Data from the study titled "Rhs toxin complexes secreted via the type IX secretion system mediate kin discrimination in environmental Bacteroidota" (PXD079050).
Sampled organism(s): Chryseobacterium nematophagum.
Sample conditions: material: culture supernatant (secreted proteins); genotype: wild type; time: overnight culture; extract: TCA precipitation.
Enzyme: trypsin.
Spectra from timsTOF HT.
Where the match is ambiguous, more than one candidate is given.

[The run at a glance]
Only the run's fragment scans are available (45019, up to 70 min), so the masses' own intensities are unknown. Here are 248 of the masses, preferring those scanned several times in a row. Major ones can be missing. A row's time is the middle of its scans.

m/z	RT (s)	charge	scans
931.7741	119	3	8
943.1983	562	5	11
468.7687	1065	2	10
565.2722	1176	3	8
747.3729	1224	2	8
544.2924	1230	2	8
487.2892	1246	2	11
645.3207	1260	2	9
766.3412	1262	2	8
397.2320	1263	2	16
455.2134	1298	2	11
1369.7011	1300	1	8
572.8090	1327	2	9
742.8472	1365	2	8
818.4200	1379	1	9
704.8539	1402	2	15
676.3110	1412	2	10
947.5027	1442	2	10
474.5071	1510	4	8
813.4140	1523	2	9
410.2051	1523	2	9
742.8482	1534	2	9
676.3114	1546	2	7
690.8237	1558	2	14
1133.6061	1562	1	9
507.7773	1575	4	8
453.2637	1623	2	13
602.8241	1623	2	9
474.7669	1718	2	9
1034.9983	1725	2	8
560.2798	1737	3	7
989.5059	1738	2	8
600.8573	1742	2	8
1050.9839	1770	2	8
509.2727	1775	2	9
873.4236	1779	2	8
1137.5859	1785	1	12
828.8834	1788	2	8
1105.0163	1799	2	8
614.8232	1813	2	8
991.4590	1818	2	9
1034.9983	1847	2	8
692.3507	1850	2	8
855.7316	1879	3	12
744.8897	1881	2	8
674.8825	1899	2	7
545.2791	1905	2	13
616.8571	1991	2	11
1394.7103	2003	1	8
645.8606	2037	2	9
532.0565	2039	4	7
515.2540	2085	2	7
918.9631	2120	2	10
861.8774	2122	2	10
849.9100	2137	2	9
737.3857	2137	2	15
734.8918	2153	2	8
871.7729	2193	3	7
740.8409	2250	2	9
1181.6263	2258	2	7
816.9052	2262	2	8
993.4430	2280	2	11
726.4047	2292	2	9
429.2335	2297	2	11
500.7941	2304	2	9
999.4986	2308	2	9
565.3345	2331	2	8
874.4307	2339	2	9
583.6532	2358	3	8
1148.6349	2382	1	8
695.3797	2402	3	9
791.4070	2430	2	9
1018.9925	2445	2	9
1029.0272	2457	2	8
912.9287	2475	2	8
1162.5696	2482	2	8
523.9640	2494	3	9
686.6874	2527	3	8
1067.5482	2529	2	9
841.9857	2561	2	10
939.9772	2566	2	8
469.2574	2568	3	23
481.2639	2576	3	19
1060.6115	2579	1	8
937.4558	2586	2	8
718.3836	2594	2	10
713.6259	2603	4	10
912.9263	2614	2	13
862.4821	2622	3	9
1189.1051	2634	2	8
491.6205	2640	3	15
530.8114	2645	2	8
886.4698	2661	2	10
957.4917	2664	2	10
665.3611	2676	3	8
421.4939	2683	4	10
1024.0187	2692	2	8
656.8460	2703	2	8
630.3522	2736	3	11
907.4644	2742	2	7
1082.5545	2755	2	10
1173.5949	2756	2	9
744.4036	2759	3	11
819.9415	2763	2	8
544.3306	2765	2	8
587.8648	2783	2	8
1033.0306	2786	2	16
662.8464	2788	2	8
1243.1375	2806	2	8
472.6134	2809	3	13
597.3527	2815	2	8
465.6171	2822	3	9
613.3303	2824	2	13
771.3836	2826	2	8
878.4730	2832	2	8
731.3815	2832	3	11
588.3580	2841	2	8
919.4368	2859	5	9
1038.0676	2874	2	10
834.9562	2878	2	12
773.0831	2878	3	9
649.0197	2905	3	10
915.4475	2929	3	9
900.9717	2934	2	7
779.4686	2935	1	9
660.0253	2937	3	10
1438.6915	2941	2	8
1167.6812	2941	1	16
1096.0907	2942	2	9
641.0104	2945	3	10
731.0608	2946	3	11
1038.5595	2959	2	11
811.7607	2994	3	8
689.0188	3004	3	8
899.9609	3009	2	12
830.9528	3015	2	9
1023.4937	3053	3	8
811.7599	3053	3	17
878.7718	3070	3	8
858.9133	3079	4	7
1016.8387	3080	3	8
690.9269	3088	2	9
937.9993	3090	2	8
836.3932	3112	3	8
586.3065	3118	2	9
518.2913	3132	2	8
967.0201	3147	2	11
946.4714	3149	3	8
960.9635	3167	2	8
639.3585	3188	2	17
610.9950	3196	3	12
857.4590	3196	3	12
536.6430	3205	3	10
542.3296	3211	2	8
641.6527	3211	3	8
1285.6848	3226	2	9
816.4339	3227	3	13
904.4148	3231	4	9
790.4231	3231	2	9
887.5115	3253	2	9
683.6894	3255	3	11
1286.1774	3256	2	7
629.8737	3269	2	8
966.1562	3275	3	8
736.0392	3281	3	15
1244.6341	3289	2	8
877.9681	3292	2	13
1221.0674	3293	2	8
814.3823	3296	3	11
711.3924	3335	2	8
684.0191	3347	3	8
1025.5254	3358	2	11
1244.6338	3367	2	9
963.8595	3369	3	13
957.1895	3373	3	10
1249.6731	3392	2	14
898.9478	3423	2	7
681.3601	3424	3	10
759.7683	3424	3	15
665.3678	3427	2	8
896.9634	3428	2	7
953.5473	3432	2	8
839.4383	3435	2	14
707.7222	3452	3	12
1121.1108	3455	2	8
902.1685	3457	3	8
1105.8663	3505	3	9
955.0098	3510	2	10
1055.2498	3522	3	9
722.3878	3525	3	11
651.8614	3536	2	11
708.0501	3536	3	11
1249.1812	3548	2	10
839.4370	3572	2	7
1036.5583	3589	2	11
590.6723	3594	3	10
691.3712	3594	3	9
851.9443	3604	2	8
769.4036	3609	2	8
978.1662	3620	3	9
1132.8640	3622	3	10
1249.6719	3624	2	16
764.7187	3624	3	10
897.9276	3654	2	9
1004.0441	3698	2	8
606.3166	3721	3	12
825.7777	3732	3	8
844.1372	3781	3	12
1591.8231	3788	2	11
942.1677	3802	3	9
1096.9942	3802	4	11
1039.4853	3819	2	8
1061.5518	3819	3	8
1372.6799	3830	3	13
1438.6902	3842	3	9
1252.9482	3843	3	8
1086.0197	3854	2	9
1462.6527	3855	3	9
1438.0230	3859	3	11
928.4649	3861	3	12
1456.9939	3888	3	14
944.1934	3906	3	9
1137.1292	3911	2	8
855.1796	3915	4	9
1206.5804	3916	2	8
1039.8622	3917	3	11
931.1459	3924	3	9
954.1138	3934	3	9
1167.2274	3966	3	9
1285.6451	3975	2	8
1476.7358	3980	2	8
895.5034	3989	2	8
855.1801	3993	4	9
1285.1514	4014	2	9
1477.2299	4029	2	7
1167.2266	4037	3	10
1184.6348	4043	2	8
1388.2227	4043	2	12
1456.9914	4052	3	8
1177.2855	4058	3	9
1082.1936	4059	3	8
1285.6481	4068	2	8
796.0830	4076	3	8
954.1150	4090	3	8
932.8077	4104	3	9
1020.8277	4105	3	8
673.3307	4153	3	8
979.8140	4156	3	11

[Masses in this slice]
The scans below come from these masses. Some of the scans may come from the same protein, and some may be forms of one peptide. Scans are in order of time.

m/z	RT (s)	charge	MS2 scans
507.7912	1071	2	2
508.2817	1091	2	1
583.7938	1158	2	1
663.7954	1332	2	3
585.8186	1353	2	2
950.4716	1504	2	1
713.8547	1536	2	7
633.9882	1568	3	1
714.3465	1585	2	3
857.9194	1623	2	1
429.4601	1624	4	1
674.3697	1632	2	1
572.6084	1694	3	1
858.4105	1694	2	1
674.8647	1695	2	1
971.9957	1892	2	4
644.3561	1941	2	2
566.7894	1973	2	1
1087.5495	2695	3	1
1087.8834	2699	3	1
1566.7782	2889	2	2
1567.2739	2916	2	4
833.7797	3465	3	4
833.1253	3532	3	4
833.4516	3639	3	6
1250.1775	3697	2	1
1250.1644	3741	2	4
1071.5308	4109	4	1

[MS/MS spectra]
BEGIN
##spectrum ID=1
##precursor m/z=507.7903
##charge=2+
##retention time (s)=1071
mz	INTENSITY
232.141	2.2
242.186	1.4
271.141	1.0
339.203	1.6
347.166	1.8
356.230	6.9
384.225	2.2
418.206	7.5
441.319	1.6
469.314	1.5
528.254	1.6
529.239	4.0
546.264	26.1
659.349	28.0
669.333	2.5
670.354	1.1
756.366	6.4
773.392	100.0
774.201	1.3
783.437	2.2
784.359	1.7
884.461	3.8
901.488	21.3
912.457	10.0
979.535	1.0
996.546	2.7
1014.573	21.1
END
Assignment: LKNIQADGR
Assignment confidence: confident
Labelled peaks:
y7 773.392
y6 659.349
y5 546.264
y8 901.488
precursor 1014.573
y4 418.206
b3 356.230
y7-17 756.366
y5-17 529.239
y8-17 884.461
b7 783.437
y2 232.141
y3 347.166
b3-17 339.203
a4 441.319
y5-18 528.254
b4 469.314
b2 242.186

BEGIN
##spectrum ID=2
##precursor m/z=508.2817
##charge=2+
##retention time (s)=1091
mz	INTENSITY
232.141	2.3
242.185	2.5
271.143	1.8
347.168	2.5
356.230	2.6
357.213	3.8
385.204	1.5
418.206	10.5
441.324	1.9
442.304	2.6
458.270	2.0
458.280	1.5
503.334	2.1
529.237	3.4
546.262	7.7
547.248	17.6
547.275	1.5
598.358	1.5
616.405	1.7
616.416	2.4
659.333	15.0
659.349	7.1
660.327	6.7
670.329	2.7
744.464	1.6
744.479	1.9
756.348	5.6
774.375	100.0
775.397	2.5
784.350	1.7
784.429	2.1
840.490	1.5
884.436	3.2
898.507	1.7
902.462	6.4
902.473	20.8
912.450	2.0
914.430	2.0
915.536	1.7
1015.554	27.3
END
Compared with scan 1, this peptide measures about 0.98 Da heavier. Shared peaks include that scan's b2, y2, y3, y4, y5 and y6. Shifted by that mass: scan 1's b3 to 357.213, b7 to 784.429, y7 to 774.375, y8 to 902.473.
Assignment: LKN(+0.98)IQADGR
Assignment confidence: likely
Next best: LKNIQ(+0.98)ADGR, unlikely
Labelled peaks for the leading candidate:
y7 774.375
precursor 1015.554
y8 902.473
y4 418.206
y5 546.262
y6 659.349
b3 357.213
y5-17 529.237
b2 242.185
y3 347.168
y2 232.141
b7 784.429
b5 598.358

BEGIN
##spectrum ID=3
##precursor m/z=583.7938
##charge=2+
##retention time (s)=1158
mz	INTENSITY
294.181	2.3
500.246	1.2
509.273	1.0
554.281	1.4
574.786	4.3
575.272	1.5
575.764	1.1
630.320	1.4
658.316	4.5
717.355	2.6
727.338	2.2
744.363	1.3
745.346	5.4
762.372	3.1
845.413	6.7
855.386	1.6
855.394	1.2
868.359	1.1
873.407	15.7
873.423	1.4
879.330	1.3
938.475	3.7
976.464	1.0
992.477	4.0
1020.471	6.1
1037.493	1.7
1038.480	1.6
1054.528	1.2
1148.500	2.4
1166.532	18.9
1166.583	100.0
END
Assignment: IDRN(+0.98)SASQFK
Assignment confidence: confident
Labelled peaks:
precursor 1166.583
b8 873.407
a8 845.413
b9 1020.471
b7 745.346
b6 658.316
precursor-18^2 574.786
a9 992.477
y8 938.475
a7 717.355
y2 294.181
b7-18 727.338
precursor-17^2 575.272
a6 630.320
b8-18 855.394
b4 500.246
y4 509.273

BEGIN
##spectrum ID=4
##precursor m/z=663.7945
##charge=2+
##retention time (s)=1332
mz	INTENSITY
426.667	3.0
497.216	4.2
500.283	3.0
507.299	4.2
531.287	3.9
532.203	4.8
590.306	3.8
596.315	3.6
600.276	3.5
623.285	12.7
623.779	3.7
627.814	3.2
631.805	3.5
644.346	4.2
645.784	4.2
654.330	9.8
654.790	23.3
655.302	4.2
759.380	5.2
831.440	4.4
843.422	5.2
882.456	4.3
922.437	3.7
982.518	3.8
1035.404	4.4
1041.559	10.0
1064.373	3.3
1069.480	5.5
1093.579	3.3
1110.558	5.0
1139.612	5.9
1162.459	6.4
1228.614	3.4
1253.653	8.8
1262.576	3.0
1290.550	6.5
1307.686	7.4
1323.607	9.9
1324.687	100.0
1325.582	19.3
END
Assignment: QEM(+15.99)YDHNFVK
Assignment confidence: confident
Labelled peaks:
precursor-18^2 654.790
b9-18 1162.459
y8 1069.480
y6 759.380
b8-18^2 532.203
y4 507.299
y5 644.346
y7 922.437
b8-17 1064.373

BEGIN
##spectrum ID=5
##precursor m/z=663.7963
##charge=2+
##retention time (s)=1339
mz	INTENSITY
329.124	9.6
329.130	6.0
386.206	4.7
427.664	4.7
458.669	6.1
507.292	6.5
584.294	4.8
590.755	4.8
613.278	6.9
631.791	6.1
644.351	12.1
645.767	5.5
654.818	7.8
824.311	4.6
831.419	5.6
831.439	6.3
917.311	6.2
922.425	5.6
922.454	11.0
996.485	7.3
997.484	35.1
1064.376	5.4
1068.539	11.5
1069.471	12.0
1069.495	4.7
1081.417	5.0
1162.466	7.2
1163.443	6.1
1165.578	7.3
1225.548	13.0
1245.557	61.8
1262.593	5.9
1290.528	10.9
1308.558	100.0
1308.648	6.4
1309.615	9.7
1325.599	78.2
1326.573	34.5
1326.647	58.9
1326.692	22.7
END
The same precursor as scan 4 and at about the same time. The peaks in common include that scan's y4, y5, y7 and y8.
Assignment: QEM(+15.99)YDHNFVK
Assignment confidence: probable
Labelled peaks:
precursor 1326.573
y5 644.351
y8 1069.471
y7 922.454
b9-18 1162.466
y4 507.292
b7-17 917.311
b9-17 1163.443
b7-18^2 458.669
precursor-64^2 631.791
b8-17 1064.376
b8 1081.417
y9-18^2 590.755

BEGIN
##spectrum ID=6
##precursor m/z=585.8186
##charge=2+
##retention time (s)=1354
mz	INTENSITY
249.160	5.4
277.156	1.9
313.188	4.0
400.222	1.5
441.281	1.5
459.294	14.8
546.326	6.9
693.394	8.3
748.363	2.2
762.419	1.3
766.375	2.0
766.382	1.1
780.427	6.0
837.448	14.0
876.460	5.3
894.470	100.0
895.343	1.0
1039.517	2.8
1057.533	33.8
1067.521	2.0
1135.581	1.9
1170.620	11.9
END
Assignment: LYGGSFSPSKK
Assignment confidence: confident
Labelled peaks:
y9 894.470
y10 1057.533
y4 459.294
y8 837.448
precursor 1170.620
y6 693.394
y5 546.326
y7 780.427
a2 249.160
y9-18 876.460
int. PSK 313.188
y10-18 1039.517
b2 277.156
int. SPSK 400.222
y4-18 441.281
y7-18 762.419

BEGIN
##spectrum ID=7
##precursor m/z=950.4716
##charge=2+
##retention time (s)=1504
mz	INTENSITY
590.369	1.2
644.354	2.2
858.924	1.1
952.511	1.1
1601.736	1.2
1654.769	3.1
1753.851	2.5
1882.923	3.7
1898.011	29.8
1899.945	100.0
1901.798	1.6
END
Assignment: GKLYKQEMYDHNFVK
Assignment confidence: probable
Labelled peaks:
precursor 1899.945
b13 1654.769
b14 1753.851
y5 644.354
b5 590.369
y12 1601.736

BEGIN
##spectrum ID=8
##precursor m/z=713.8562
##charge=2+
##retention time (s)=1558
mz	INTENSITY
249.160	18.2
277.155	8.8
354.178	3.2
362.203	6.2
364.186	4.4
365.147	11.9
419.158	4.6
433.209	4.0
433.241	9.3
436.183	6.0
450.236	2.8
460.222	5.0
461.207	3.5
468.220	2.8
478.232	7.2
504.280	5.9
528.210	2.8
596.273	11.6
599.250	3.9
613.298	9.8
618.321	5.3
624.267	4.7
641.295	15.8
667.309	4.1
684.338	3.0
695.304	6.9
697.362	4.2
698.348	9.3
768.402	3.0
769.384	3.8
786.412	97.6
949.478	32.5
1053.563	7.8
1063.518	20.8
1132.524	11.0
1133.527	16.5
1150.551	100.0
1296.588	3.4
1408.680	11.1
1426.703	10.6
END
Assignment: YISNYAPNAANTK
Assignment confidence: confident
Labelled peaks:
y11 1150.551
y8 786.412
y9 949.478
y10 1063.518
a2 249.160
y11-17 1133.527
b5 641.295
int. SNY 365.147
precursor 1426.703
a5 613.298
y4 433.241
y7-17 698.348
b2 277.155
b4 478.232
b6-17 695.304
y3 362.203
int. SNYA 436.183
y5 504.280
y6 618.321
b4-18 460.222
b5-17 624.267
b3 364.186
y7-18 697.362
y8-17 769.384
b4-17 461.207
int. APNA 354.178
y8-18 768.402
a4 450.236
int. PNAAN 468.220

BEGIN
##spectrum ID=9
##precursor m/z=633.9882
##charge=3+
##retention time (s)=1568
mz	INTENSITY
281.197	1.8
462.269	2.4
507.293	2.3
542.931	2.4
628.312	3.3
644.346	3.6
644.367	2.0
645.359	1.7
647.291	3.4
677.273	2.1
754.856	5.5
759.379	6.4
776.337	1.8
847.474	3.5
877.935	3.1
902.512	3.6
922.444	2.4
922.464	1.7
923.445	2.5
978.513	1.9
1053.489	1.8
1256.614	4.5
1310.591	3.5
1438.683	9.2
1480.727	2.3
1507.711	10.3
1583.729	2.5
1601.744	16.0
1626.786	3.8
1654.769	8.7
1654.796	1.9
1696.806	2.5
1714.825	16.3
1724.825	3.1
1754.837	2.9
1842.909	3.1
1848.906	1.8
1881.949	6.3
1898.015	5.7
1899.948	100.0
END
Same neutral mass as scan 7, at another charge. Recurring here: scan 7's b13, y5 and y12.
Assignment: GKLYKQEMYDHNFVK
Assignment confidence: confident
Labelled peaks:
precursor 1899.948
y13 1714.825
y12 1601.744
b12 1507.711
y11 1438.683
b13 1654.769
y6 759.379
b10 1256.614
a13 1626.786
y5 644.346
b7 847.474
y10 1310.591
y10-17^2 647.291
precursor-17^3 628.312
y14 1842.909
y7 13C 923.445
y13-18 1696.806
y12-18 1583.729
y7 922.444
b4 462.269
y4 507.293
b8 978.513
b3-18 281.197
y8 1053.489

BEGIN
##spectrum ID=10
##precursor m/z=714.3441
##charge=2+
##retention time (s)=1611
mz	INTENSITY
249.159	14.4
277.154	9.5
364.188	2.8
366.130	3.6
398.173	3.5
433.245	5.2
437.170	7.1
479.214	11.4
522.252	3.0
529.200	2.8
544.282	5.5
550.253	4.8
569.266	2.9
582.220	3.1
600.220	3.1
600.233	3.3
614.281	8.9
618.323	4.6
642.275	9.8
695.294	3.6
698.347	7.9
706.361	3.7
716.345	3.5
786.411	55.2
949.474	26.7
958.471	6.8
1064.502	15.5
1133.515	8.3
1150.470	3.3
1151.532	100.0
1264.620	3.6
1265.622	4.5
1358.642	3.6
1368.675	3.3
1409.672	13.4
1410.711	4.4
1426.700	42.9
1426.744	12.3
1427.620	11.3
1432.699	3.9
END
Relative to scan 8, this peptide measures about 0.98 Da heavier. Recurring here: that scan's b2, b3, y4, y6, y8 and y9. Moved by the same mass: scan 8's b4 to 479.214, b5 to 642.275, y10 to 1064.502, y11 to 1151.532.
Assignment: YISN(+0.98)YAPNAANTK
Assignment confidence: confident
Labelled peaks:
y11 1151.532
y8 786.411
y9 949.474
y10 1064.502
a2 249.159
b4 479.214
b5 642.275
b2 277.154
a5 614.281
y11-18 1133.515
y7-17 698.347
int. SN(+0.98)YA 437.170
y4 433.245
y6 618.323
y12 13C 1265.622
int. SN(+0.98)Y 366.130
b6-18 695.294
y12 1264.620
int. PNAANT 569.266
b3 364.188

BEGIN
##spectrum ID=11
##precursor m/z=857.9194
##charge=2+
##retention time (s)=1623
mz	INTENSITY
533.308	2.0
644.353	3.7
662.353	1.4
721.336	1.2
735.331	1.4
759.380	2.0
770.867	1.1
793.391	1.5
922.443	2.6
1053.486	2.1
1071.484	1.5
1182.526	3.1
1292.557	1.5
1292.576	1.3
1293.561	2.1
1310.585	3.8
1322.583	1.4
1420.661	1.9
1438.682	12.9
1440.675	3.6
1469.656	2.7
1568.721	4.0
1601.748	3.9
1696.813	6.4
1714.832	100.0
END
Relative to scan 7, this peptide measures about 185.10 Da lighter. Shared peaks include scan 7's y5 and y12. Moved by the same mass: scan 7's b13 to 1469.656 (b11 here), b14 to 1568.721 (b12 here).
Assignment: LYKQEMYDHNFVK
Assignment confidence: confident
Labelled peaks:
precursor 1714.832
y11 1438.682
b12 1568.721
y12 1601.748
y10 1310.585
y5 644.353
y9 1182.526
b11 1469.656
y7 922.443
y8 1053.486
y10-17 1293.561
b4 533.308
y6 759.380
y11-18 1420.661
b8 1071.484
b6 793.391
b10 1322.583
b11^2 735.331
b5 662.353
y10-18 1292.576

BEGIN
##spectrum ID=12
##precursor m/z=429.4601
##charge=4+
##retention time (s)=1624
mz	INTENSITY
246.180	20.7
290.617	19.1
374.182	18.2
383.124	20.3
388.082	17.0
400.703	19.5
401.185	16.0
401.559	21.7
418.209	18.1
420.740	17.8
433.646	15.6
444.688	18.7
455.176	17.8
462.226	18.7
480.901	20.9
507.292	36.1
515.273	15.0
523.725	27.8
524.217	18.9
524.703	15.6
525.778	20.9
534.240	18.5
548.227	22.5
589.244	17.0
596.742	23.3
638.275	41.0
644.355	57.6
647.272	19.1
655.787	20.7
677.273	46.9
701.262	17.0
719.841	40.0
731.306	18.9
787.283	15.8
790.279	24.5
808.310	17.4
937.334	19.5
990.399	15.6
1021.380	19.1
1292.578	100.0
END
Assignment: LYKQEMYDHNFVK
Assignment confidence: probable
Labelled peaks:
y10-18 1292.578
y5 644.355
y11^2 719.841
y4 507.292
y2 246.180

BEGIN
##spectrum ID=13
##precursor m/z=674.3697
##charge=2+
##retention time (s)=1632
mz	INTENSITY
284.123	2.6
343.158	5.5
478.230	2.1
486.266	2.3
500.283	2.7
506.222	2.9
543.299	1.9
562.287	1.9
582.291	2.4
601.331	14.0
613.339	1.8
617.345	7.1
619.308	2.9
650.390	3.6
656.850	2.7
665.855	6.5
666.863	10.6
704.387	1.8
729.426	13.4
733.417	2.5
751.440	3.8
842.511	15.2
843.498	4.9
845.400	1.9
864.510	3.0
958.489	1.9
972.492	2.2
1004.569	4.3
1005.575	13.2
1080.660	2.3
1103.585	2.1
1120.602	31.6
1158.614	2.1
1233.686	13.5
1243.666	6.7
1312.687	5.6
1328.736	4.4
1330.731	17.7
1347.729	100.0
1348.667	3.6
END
Assignment: NLDYLKTQAGPK
Assignment confidence: confident
Labelled peaks:
precursor 1347.729
y10 1120.602
y8 842.511
y6 601.331
y11 1233.686
y7 729.426
y9 1005.575
y11^2 617.345
precursor-17^2 665.855
b3 343.158
b5 619.308
b4 506.222
y5 500.283
y10-17 1103.585
a4 478.230

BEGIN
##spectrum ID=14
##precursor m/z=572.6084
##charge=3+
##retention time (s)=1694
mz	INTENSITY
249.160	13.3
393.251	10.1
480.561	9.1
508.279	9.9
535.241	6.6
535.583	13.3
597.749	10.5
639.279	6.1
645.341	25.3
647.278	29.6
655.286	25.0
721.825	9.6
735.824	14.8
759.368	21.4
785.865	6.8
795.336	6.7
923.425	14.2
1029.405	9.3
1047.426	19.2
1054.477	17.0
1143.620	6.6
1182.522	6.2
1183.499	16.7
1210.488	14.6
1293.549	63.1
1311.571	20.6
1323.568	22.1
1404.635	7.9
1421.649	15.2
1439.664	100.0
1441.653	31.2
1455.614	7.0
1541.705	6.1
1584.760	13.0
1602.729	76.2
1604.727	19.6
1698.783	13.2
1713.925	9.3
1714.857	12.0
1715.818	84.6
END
Relative to scan 11, the neutral mass is about 0.98 Da heavier. Shifted by that mass, divided by the ion's charge: that scan's b10 to 1323.568, b11^2 to 735.824, y5 to 645.341, y7 to 923.425, y8 to 1054.477.
Assignment: LYKQEMYDHN(+0.98)FVK
Assignment confidence: confident
Labelled peaks:
y11 1439.664
precursor 1715.818
y12 1602.729
y10-18 1293.549
y10-18^2 647.278
y5 645.341
b10 1323.568
y10 1311.571
y8 1054.477
y9 1183.499
y11-18 1421.649
b11^2 735.824
y7 923.425
a2 249.160
y3 393.251
y4 508.279
y11^3 480.561

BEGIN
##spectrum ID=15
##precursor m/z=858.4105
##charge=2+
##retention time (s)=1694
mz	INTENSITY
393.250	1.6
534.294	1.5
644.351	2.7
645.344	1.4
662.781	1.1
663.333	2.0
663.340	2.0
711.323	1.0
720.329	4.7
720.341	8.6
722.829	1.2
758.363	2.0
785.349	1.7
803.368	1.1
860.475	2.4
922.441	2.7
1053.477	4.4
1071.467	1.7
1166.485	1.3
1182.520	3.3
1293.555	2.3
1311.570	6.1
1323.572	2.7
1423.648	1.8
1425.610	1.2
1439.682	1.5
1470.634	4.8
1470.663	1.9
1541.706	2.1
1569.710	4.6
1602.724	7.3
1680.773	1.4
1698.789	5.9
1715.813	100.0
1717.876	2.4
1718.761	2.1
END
Same neutral mass as scan 14, in a different charge state and at about the same time. A modification may sit on another residue here, which would move the fragments between the two sites. The peaks in common include that scan's b10, y3, y10, y11 and y12.
Assignment: LYKQ(+0.98)EMYDHNFVK
Assignment confidence: confident
Labelled peaks:
precursor 1715.813
y12 1602.724
y10 1311.570
b11 1470.634
y11^2 720.329
b12 1569.710
y8 1053.477
y9 1182.520
y7 922.441
y5 644.351
b10 1323.572
y10-18 1293.555
a12 1541.706
b5 663.333
b12^2 785.349
y3 393.250
b4 534.294
y11 1439.682
y11-18^2 711.323

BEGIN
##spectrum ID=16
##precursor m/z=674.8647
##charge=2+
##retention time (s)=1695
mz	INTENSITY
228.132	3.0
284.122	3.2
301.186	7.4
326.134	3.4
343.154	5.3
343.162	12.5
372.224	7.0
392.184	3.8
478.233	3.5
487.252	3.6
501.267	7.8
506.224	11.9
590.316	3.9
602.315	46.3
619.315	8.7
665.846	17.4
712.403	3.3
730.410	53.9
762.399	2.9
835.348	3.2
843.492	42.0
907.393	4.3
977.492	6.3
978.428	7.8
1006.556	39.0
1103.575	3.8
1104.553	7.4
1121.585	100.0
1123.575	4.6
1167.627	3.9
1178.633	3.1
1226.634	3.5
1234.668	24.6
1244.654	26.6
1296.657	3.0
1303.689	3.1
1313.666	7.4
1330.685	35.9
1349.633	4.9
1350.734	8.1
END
Against scan 13, the neutral mass is about 0.99 Da heavier. Shared peaks include scan 13's b3 and b4. Shifted by that mass: that scan's y5 to 501.267, y6 to 602.315, y7 to 730.410, y8 to 843.492, y9 to 1006.556.
Assignment: NLDYLKTQ(+0.98)AGPK
Assignment confidence: confident
Labelled peaks:
y10 1121.585
y7 730.410
y6 602.315
y8 843.492
y9 1006.556
y11 1234.668
b3 343.162
b4 506.224
y5 501.267
y10-17 1104.553
y3 301.186
y4 372.224
b8 977.492
int. LDY 392.184
y10-18 1103.575
a4 478.233
b3-17 326.134
y7-18 712.403
b2 228.132

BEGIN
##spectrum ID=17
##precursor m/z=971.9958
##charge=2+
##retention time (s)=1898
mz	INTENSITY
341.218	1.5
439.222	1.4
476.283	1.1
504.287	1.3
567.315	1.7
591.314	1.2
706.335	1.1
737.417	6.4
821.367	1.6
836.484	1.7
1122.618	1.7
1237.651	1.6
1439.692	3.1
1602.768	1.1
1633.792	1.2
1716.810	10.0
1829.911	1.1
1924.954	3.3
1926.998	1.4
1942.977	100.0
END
Assignment: IINYSN(+0.98)DGTQVGLKEYK
Assignment confidence: confident
Labelled peaks:
precursor 1942.977
y15 1716.810
y6 737.417
y13 1439.692
y4 567.315
y7 836.484
y10 1122.618
y11 1237.651
b7 821.367
b3 341.218
y3 439.222
b4 504.287
b5 591.314
b15 1633.792
b6 706.335
y14 1602.768
y16 1829.911

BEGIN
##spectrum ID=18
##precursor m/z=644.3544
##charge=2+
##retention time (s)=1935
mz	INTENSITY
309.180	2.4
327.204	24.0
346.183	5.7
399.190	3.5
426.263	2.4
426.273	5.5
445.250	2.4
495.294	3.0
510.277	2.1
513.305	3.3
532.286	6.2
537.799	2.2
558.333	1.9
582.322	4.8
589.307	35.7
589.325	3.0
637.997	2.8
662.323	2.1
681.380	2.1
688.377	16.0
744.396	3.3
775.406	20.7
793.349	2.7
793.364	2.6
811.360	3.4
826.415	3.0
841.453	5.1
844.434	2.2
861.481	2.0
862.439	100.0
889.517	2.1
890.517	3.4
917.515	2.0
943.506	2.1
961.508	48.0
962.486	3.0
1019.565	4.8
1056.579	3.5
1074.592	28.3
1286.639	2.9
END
Assignment: NVLVSSVGSVGGGR
Assignment confidence: confident
Labelled peaks:
y10 862.439
y11 961.508
y7 589.307
y12 1074.592
b3 327.204
y9 775.406
y8 688.377
y6 532.286
y4 346.183
b4 426.273
b6-18 582.322
b12 1056.579
b5 513.305
b5-18 495.294
y5 445.250
y12^2 537.799
y10-18 844.434
y11-18 943.506

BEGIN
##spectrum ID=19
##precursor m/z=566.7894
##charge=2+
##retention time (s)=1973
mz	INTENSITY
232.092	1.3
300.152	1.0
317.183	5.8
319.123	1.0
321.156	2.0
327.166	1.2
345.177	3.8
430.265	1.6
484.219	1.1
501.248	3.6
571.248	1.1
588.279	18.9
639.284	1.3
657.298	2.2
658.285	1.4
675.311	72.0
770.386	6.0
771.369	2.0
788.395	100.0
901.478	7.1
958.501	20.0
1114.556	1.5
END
Assignment: SSGILSSYYR
Assignment confidence: confident
Labelled peaks:
y6 788.395
y5 675.311
y8 958.501
y4 588.279
y7 901.478
y6-18 770.386
a4 317.183
b4 345.177
y3 501.248
y5-18 657.298
y6-17 771.369
y2-17 321.156
y5-17 658.285
b3 232.092
b4-18 327.166
y3-17 484.219
y4-17 571.248

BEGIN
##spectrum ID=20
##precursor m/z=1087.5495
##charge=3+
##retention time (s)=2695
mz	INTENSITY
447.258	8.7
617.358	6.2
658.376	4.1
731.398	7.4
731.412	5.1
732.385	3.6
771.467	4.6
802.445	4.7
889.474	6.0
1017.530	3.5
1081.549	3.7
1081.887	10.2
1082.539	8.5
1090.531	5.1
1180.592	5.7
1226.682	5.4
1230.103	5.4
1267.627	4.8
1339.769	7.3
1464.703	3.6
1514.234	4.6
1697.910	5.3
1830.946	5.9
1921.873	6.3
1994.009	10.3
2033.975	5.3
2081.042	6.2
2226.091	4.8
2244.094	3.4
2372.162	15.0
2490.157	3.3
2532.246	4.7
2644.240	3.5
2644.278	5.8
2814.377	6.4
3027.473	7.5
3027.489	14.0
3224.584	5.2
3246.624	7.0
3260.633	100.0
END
Assignment: KVTSEILNNNLISSTTDYSYQSANGLNVSK
Assignment confidence: confident
Labelled peaks:
precursor 3260.633
b21 2372.162
b28 3027.489
b18 1994.009
precursor-17^3 1081.887
y4 447.258
y7 731.398
b12 1339.769
b26 2814.377
y18 1921.873
y6 617.358
b19 2081.042
y9 889.474
b17 1830.946
b24 2644.278
y11 1180.592
b11 1226.682
b22^2 1230.103
b16-18 1697.910
y12 1267.627
b20-18 2226.091
y8 802.445
b7 771.467
b28^2 1514.234
b6 658.376
precursor-18^3 1081.549
b27^2 1464.703
y10 1017.530
b20 2244.094
y23 2490.157

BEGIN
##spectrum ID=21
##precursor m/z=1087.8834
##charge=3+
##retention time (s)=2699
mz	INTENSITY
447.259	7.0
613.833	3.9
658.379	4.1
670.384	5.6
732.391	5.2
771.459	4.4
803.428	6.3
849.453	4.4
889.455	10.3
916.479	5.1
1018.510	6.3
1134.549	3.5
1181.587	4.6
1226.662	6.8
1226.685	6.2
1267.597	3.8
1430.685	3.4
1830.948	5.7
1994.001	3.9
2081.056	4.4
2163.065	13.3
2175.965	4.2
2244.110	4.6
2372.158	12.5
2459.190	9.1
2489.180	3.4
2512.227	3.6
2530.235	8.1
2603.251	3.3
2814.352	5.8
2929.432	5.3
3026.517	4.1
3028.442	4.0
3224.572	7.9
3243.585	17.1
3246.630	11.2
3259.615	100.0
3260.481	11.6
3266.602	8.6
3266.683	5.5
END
Relative to scan 20, this peptide measures about 1.00 Da heavier. Recurring here: scan 20's b7, b11, b17, b18, b19, b20, b21 and y4. Shifted by that mass: that scan's b28 to 3028.442, y7 to 732.391, y8 to 803.428, y10 to 1018.510, y11 to 1181.587.
Assignment: KVTSEILNNNLISSTTDYSYQSAN(+0.98)GLNVSK
Assignment confidence: probable
Labelled peaks:
b21 2372.158
b22 2459.190
b23 2530.235
y4 447.259
y8 803.428
y10 1018.510
b11 1226.685
b17 1830.948
b12^2 670.384
b27 2929.432
y7 732.391
y11 1181.587
b20 2244.110
b19 2081.056
b7 771.459
b16-18^2 849.453
b6 658.379
b28 3028.442
b18 1994.001
b11^2 613.833
b23-18 2512.227

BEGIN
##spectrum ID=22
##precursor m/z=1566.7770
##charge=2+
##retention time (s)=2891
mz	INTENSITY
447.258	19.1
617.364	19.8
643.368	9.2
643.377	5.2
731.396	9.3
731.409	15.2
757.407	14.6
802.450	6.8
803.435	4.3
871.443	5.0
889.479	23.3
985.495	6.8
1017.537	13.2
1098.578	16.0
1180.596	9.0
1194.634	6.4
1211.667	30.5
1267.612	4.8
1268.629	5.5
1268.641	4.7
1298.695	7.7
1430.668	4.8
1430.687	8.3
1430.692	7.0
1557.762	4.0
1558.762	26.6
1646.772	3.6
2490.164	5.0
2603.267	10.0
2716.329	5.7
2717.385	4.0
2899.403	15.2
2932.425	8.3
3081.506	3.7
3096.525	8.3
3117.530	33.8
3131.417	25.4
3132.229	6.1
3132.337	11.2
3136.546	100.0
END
Against scan 20, this peptide measures about 128.09 Da lighter. The peaks in common include that scan's y4, y6, y7, y8, y9, y10, y11 and y23. Moved by the same mass: scan 20's b7 to 643.368 (b6 here), b11 to 1098.578 (b10 here), b12 to 1211.667 (b11 here), b28 to 2899.403 (b27 here).
Assignment: VTSEILNNNLISSTTDYSYQSANGLNVSK
Assignment confidence: confident
Labelled peaks:
b11 1211.667
y9 889.479
y6 617.364
y4 447.258
b10 1098.578
y7 731.409
b27 2899.403
b7 757.407
y10 1017.537
y24 2603.267
b6 643.368
y11 1180.596
y27 2932.425
b12 1298.695
y13 1430.692
b9 985.495
y8 802.450
b11-17 1194.634
y25 2716.329
b8 871.443
y23 2490.164
precursor-18^2 1557.762
y15 1646.772

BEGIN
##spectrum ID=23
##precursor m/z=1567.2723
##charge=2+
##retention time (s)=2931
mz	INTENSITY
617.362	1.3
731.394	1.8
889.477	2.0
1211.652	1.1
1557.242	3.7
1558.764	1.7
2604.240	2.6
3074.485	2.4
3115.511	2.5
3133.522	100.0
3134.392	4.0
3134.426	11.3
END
Assignment: VTSEILNNNLISSTTDYSYQSANGLNVSK isolated at M+1
Assignment confidence: unlikely
Next best: VTSEILNNNLISSTTDYSYQ(+0.98)SANGLNVSK, unlikely
Labelled peaks for the leading candidate:
y9 889.477
y7 731.394
y6 617.362
b11 1211.652

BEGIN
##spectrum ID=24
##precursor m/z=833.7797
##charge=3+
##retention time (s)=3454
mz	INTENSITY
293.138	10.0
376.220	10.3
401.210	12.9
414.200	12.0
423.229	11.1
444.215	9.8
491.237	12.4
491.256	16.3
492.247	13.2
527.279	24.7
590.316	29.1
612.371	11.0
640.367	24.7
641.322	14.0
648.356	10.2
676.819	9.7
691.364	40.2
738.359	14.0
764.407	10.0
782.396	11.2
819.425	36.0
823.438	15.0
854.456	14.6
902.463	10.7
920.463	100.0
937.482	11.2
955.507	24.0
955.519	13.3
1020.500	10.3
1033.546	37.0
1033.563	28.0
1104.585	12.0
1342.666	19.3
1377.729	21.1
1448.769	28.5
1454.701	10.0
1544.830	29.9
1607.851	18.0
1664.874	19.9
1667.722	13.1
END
Assignment: LINAN(+0.98)IVDTPLETAITQTVN(+0.98)GTAK
Assignment confidence: possible
Next best: LIN(+0.98)ANIVDTPLETAITQTVN(+0.98)GTAK, possible
Labelled peaks for the leading candidate:
y9 920.463
y7 691.364
y10 1033.546
y8 819.425
y15 1544.830
y6 590.316
b14-18 1448.769
b5 527.279
b6 640.367
b9 955.507
b13-18 1377.729
y16^2 823.438
b8 854.456
y8-18^2 401.210
y5 491.237
int. INAN(+0.98) 414.200
y11 1104.585
b9-18 937.482
a6 612.371
y9-18 902.463
y4 376.220
y15-17^2 764.407

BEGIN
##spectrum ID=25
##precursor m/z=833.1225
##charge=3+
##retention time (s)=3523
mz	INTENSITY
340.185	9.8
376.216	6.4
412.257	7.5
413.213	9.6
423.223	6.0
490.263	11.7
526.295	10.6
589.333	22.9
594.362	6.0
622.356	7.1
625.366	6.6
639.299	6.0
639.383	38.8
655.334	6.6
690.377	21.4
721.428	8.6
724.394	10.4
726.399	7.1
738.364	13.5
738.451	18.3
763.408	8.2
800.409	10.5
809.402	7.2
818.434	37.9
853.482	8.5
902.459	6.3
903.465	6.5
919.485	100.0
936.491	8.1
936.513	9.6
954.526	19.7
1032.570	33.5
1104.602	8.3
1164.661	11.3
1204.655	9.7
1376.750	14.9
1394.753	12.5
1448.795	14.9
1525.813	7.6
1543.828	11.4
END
Assignment: LINANIVDTPLETAITQTVNGTAK
Assignment confidence: confident
Labelled peaks:
y9 919.485
b6 639.383
y8 818.434
y10 1032.570
y6 589.333
y7 690.377
b9 954.526
b7 738.451
b13-18 1376.750
b13 1394.753
y5 490.263
y15 1543.828
b11 1164.661
b5 526.295
int. PLE 340.185
y12 1204.655
b9-18 936.513
int. INAN 413.213
b7-17 721.428
b8 853.482
y15-18^2 763.408
y15-18 1525.813
b4 412.257
b6-17 622.356
y9-17 13C 903.465
y4 376.216
y9-17 902.459

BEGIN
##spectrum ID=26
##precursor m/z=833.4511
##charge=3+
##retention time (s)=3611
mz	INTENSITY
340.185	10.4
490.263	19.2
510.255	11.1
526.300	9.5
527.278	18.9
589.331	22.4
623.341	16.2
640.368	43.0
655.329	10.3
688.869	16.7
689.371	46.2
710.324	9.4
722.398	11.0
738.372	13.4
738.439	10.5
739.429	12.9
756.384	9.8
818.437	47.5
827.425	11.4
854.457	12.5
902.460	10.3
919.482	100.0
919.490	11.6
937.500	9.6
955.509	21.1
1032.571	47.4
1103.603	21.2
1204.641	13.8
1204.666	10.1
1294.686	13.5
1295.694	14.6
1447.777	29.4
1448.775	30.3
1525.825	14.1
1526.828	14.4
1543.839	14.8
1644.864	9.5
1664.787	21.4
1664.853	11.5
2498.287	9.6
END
Relative to scan 25, the neutral mass is about 0.99 Da heavier. The peaks in common include that scan's y5, y6, y8, y9, y10, y12 and y15. Shifted by that mass: scan 25's b5 to 527.278, b6 to 640.368, b7 to 739.429, b8 to 854.457, b9 to 955.509.
Assignment: LIN(+0.98)ANIVDTPLETAITQTVNGTAK
Assignment confidence: likely
Next best: LINAN(+0.98)IVDTPLETAITQTVNGTAK, unlikely
Labelled peaks for the leading candidate:
y9 919.482
y8 818.437
y10 1032.571
b6 640.368
b14-18 1448.775
y6 589.331
y11 1103.603
b9 955.509
y5 490.263
b5 527.278
b6-17 623.341
y15 1543.839
b12 13C 1295.694
y15-17 1526.828
y15-18 1525.825
b12 1294.686
b7 739.429
b8 854.457
b5-17 510.255
b7-17 722.398
int. PLE 340.185
y9-17 902.460
y12 1204.666
b9-18 937.500
y16 1644.864

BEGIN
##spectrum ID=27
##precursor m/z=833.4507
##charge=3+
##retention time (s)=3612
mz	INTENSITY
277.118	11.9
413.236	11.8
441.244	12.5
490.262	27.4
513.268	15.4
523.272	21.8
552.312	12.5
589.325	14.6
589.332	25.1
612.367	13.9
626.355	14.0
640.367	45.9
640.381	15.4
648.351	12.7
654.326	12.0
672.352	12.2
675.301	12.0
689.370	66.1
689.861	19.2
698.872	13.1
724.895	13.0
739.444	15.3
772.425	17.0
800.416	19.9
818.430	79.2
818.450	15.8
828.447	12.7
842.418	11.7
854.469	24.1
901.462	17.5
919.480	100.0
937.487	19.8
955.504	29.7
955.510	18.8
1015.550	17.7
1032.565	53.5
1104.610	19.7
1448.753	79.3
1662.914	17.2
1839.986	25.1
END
Compared with scan 25, this peptide measures about 0.98 Da heavier. Recurring here: that scan's y5, y6, y8, y9 and y10. Moved by the same mass: that scan's b4 to 413.236, b6 to 640.367, b7 to 739.444, b8 to 854.469, b9 to 955.510.
Assignment: LIN(+0.98)ANIVDTPLETAITQTVNGTAK
Assignment confidence: likely
Next best: LINAN(+0.98)IVDTPLETAITQTVNGTAK, unlikely
Labelled peaks for the leading candidate:
y9 919.480
b14-18 1448.753
y8 818.430
y10 1032.565
b6 640.367
y5 490.262
y6 589.332
b8 854.469
y8-18 800.416
b9-18 937.487
b9 955.510
y10-17 1015.550
y9-18 901.462
b16-18 1662.914
y15^2 772.425
b7 739.444
y11^2 552.312
b4 413.236

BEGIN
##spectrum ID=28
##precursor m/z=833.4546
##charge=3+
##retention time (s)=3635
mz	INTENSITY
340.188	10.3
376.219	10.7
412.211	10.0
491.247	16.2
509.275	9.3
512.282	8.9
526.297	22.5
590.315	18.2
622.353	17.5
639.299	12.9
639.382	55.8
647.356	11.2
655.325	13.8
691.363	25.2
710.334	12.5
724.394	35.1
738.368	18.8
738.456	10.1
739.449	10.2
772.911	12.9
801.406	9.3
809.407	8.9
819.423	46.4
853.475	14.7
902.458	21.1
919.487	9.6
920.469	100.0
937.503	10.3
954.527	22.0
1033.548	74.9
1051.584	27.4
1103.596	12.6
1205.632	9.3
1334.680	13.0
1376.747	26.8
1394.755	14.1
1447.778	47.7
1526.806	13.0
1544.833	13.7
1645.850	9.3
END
Relative to scan 25, this peptide measures about 1.00 Da heavier. Shared peaks include scan 25's b5, b6, b7, b8, b9, b13 and y4. Shifted by that mass: scan 25's y5 to 491.247, y6 to 590.315, y7 to 691.363, y8 to 819.423, y9 to 920.469.
Assignment: LINANIVDTPLETAITQTVN(+0.98)GTAK
Assignment confidence: confident
Labelled peaks:
y9 920.469
y10 1033.548
b6 639.382
y14 1447.778
y8 819.423
y14^2 724.394
b10 1051.584
b13-18 1376.747
y7 691.363
b5 526.297
b9 954.527
y9-18 902.458
y6 590.315
b6-17 622.353
y5 491.247
b8 853.475
b13 1394.755
y15 1544.833
y15-18 1526.806
y13 1334.680
y15^2 772.911
y4 376.219
b9-17 937.503
int. PLE 340.188
b7 738.456
y16 1645.850
b5-17 509.275
y8-18 801.406
y12 1205.632

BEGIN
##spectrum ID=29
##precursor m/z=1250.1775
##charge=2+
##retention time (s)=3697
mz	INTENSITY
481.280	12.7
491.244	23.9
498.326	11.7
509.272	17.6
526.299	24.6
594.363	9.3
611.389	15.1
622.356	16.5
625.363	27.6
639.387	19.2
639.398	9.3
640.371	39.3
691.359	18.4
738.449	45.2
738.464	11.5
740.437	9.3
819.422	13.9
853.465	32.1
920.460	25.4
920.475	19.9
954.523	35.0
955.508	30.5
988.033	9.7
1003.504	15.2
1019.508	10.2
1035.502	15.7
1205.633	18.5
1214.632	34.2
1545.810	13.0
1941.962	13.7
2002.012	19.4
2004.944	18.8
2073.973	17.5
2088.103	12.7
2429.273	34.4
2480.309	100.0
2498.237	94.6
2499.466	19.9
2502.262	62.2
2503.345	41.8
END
Assignment: LINANIVDTPLETAITQ(+0.98)TVNGTAK isolated at M+1
Assignment confidence: possible
Next best: LINAN(+0.98)IVDTPLETAITQTVN(+0.98)GTAK, unlikely
Labelled peaks for the leading candidate:
b7 738.449
b9 954.523
b8 853.465
b5 526.299
y9 920.475
b6 639.387
y12 1205.633
b5-17 509.272
b6-17 622.356
a6 611.389
y8 819.422

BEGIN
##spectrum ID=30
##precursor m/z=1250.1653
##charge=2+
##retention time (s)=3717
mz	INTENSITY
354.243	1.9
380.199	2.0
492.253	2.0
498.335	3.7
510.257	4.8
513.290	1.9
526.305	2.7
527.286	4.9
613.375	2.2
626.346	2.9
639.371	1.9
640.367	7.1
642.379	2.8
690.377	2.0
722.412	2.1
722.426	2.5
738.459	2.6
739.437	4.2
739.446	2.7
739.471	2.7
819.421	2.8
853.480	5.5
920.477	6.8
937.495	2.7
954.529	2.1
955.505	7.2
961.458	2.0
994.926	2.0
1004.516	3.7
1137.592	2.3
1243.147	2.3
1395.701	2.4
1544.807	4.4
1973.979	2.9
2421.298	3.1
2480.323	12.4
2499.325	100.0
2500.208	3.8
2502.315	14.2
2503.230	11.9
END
Assignment: LIN(+0.98)ANIVDTPLETAITQ(+0.98)TVNGTAK
Assignment confidence: possible
Next best: LINAN(+0.98)IVDTPLETAITQ(+0.98)TVNGTAK, unlikely; LIN(+0.98)ANIVDTPLETAITQTVN(+0.98)GTAK, unlikely; LINAN(+0.98)IVDTPLETAITQTVN(+0.98)GTAK, unlikely
Labelled peaks for the leading candidate:
precursor 2499.325
b9 955.505
b6 640.367
y9 920.477
b5 527.286
b5-17 510.257
y15 1544.807
b7 739.437
y8 819.421
b9-18 937.495
b7-17 722.412
y7 690.377

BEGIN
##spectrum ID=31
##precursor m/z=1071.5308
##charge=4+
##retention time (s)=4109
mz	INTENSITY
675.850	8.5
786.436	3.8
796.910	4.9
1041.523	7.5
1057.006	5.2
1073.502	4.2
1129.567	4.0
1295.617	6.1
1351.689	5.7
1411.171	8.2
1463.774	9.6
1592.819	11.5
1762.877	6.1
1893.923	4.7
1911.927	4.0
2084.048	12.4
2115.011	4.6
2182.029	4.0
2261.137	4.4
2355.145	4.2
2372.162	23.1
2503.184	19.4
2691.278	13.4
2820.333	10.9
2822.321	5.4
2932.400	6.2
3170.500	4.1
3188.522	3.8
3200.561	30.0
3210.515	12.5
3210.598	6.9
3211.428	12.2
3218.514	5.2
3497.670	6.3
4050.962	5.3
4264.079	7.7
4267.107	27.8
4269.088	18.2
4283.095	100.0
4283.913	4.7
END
Assignment: TKESLQVYSSNIIETSMNSSPVLYSEVTEIENNKGYTK
Assignment confidence: probable
Labelled peaks:
precursor 4283.095
b29-17 3200.561
y21 2372.162
y22 2503.184
y24 2691.278
y18 2084.048
b14 1592.819
y25 2820.333
b13 1463.774
b12^2 675.850
y31 3497.670
y23^2 1295.617
b16-18 1762.877
b19^2 1057.006
b14^2 796.910
b17-18 1893.923
y21-17 2355.145
b20-18 2182.029
y20^2 1129.567
b17 1911.927
b7 786.436

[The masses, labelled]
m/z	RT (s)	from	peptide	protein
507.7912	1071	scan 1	LKNIQADGR	RHS repeat protein (A0A3M7L862)
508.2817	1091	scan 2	LKN(+0.98)IQADGR (site uncertain)	RHS repeat protein (A0A3M7L862)
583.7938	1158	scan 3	IDRN(+0.98)SASQFK	RHS repeat protein (A0A3M7L862)
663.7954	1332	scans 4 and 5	QEM(+15.99)YDHNFVK	RHS repeat protein (A0A3M7L862)
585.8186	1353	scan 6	LYGGSFSPSKK	RHS repeat protein (A0A3M7L862)
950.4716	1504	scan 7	GKLYKQEMYDHNFVK	RHS repeat protein (A0A3M7L862)
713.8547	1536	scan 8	YISNYAPNAANTK	RHS repeat protein (A0A3M7L862)
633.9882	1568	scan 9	GKLYKQEMYDHNFVK	RHS repeat protein (A0A3M7L862)
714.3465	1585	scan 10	YISN(+0.98)YAPNAANTK	RHS repeat protein (A0A3M7L862)
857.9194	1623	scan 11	LYKQEMYDHNFVK	RHS repeat protein (A0A3M7L862)
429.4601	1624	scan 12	LYKQEMYDHNFVK	RHS repeat protein (A0A3M7L862)
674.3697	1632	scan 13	NLDYLKTQAGPK	RHS repeat protein (A0A3M7L862)
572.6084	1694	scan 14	LYKQEMYDHN(+0.98)FVK	RHS repeat protein (A0A3M7L862)
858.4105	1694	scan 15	LYKQ(+0.98)EMYDHNFVK	RHS repeat protein (A0A3M7L862)
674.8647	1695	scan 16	NLDYLKTQ(+0.98)AGPK	RHS repeat protein (A0A3M7L862)
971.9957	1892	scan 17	IINYSN(+0.98)DGTQVGLKEYK	RHS repeat protein (A0A3M7L862)
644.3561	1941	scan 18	NVLVSSVGSVGGGR	RHS repeat protein (A0A3M7L862)
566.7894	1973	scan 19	SSGILSSYYR	RHS repeat protein (A0A3M7L862)
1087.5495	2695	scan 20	KVTSEILNNNLISSTTDYSYQSANGLNVSK	RHS repeat protein (A0A3M7L862)
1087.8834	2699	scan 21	KVTSEILNNNLISSTTDYSYQSAN(+0.98)GLNVSK	RHS repeat protein (A0A3M7L862)
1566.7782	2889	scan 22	VTSEILNNNLISSTTDYSYQSANGLNVSK	RHS repeat protein (A0A3M7L862)
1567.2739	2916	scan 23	VTSEILNNNLISSTTDYSYQSANGLNVSK isolated at M+1 (only a guess)	RHS repeat protein (A0A3M7L862), if the peptide is right
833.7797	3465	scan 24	LINAN(+0.98)IVDTPLETAITQTVN(+0.98)GTAK (site uncertain)	RHS repeat protein (A0A3M7L862)
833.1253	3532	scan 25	LINANIVDTPLETAITQTVNGTAK	RHS repeat protein (A0A3M7L862)
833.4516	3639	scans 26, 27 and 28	LINANIVDTPLETAITQTVN(+0.98)GTAK	RHS repeat protein (A0A3M7L862)
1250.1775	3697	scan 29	LINANIVDTPLETAITQ(+0.98)TVNGTAK isolated at M+1 (uncertain)	RHS repeat protein (A0A3M7L862), if the peptide is right
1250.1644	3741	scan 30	LIN(+0.98)ANIVDTPLETAITQ(+0.98)TVNGTAK (site uncertain)	RHS repeat protein (A0A3M7L862)
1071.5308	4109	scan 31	TKESLQVYSSNIIETSMNSSPVLYSEVTEIENNKGYTK	RHS repeat protein (A0A3M7L862)

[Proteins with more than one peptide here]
- Scans 1, 2, 3, 4, 5, 6, 7, 8, 9, 10, 11, 12, 13, 14, 15, 16, 17, 18, 19, 20, 21, 22, 24, 25, 26, 27, 28, 30 and 31: 15 peptides of RHS repeat protein (D1632_15390, A0A3M7L862). These scans cover residues 537-560, 564-653, 703-717, 752-800 and 817-840 of its 1014 residues. Scans 23 and 29 may belong here too.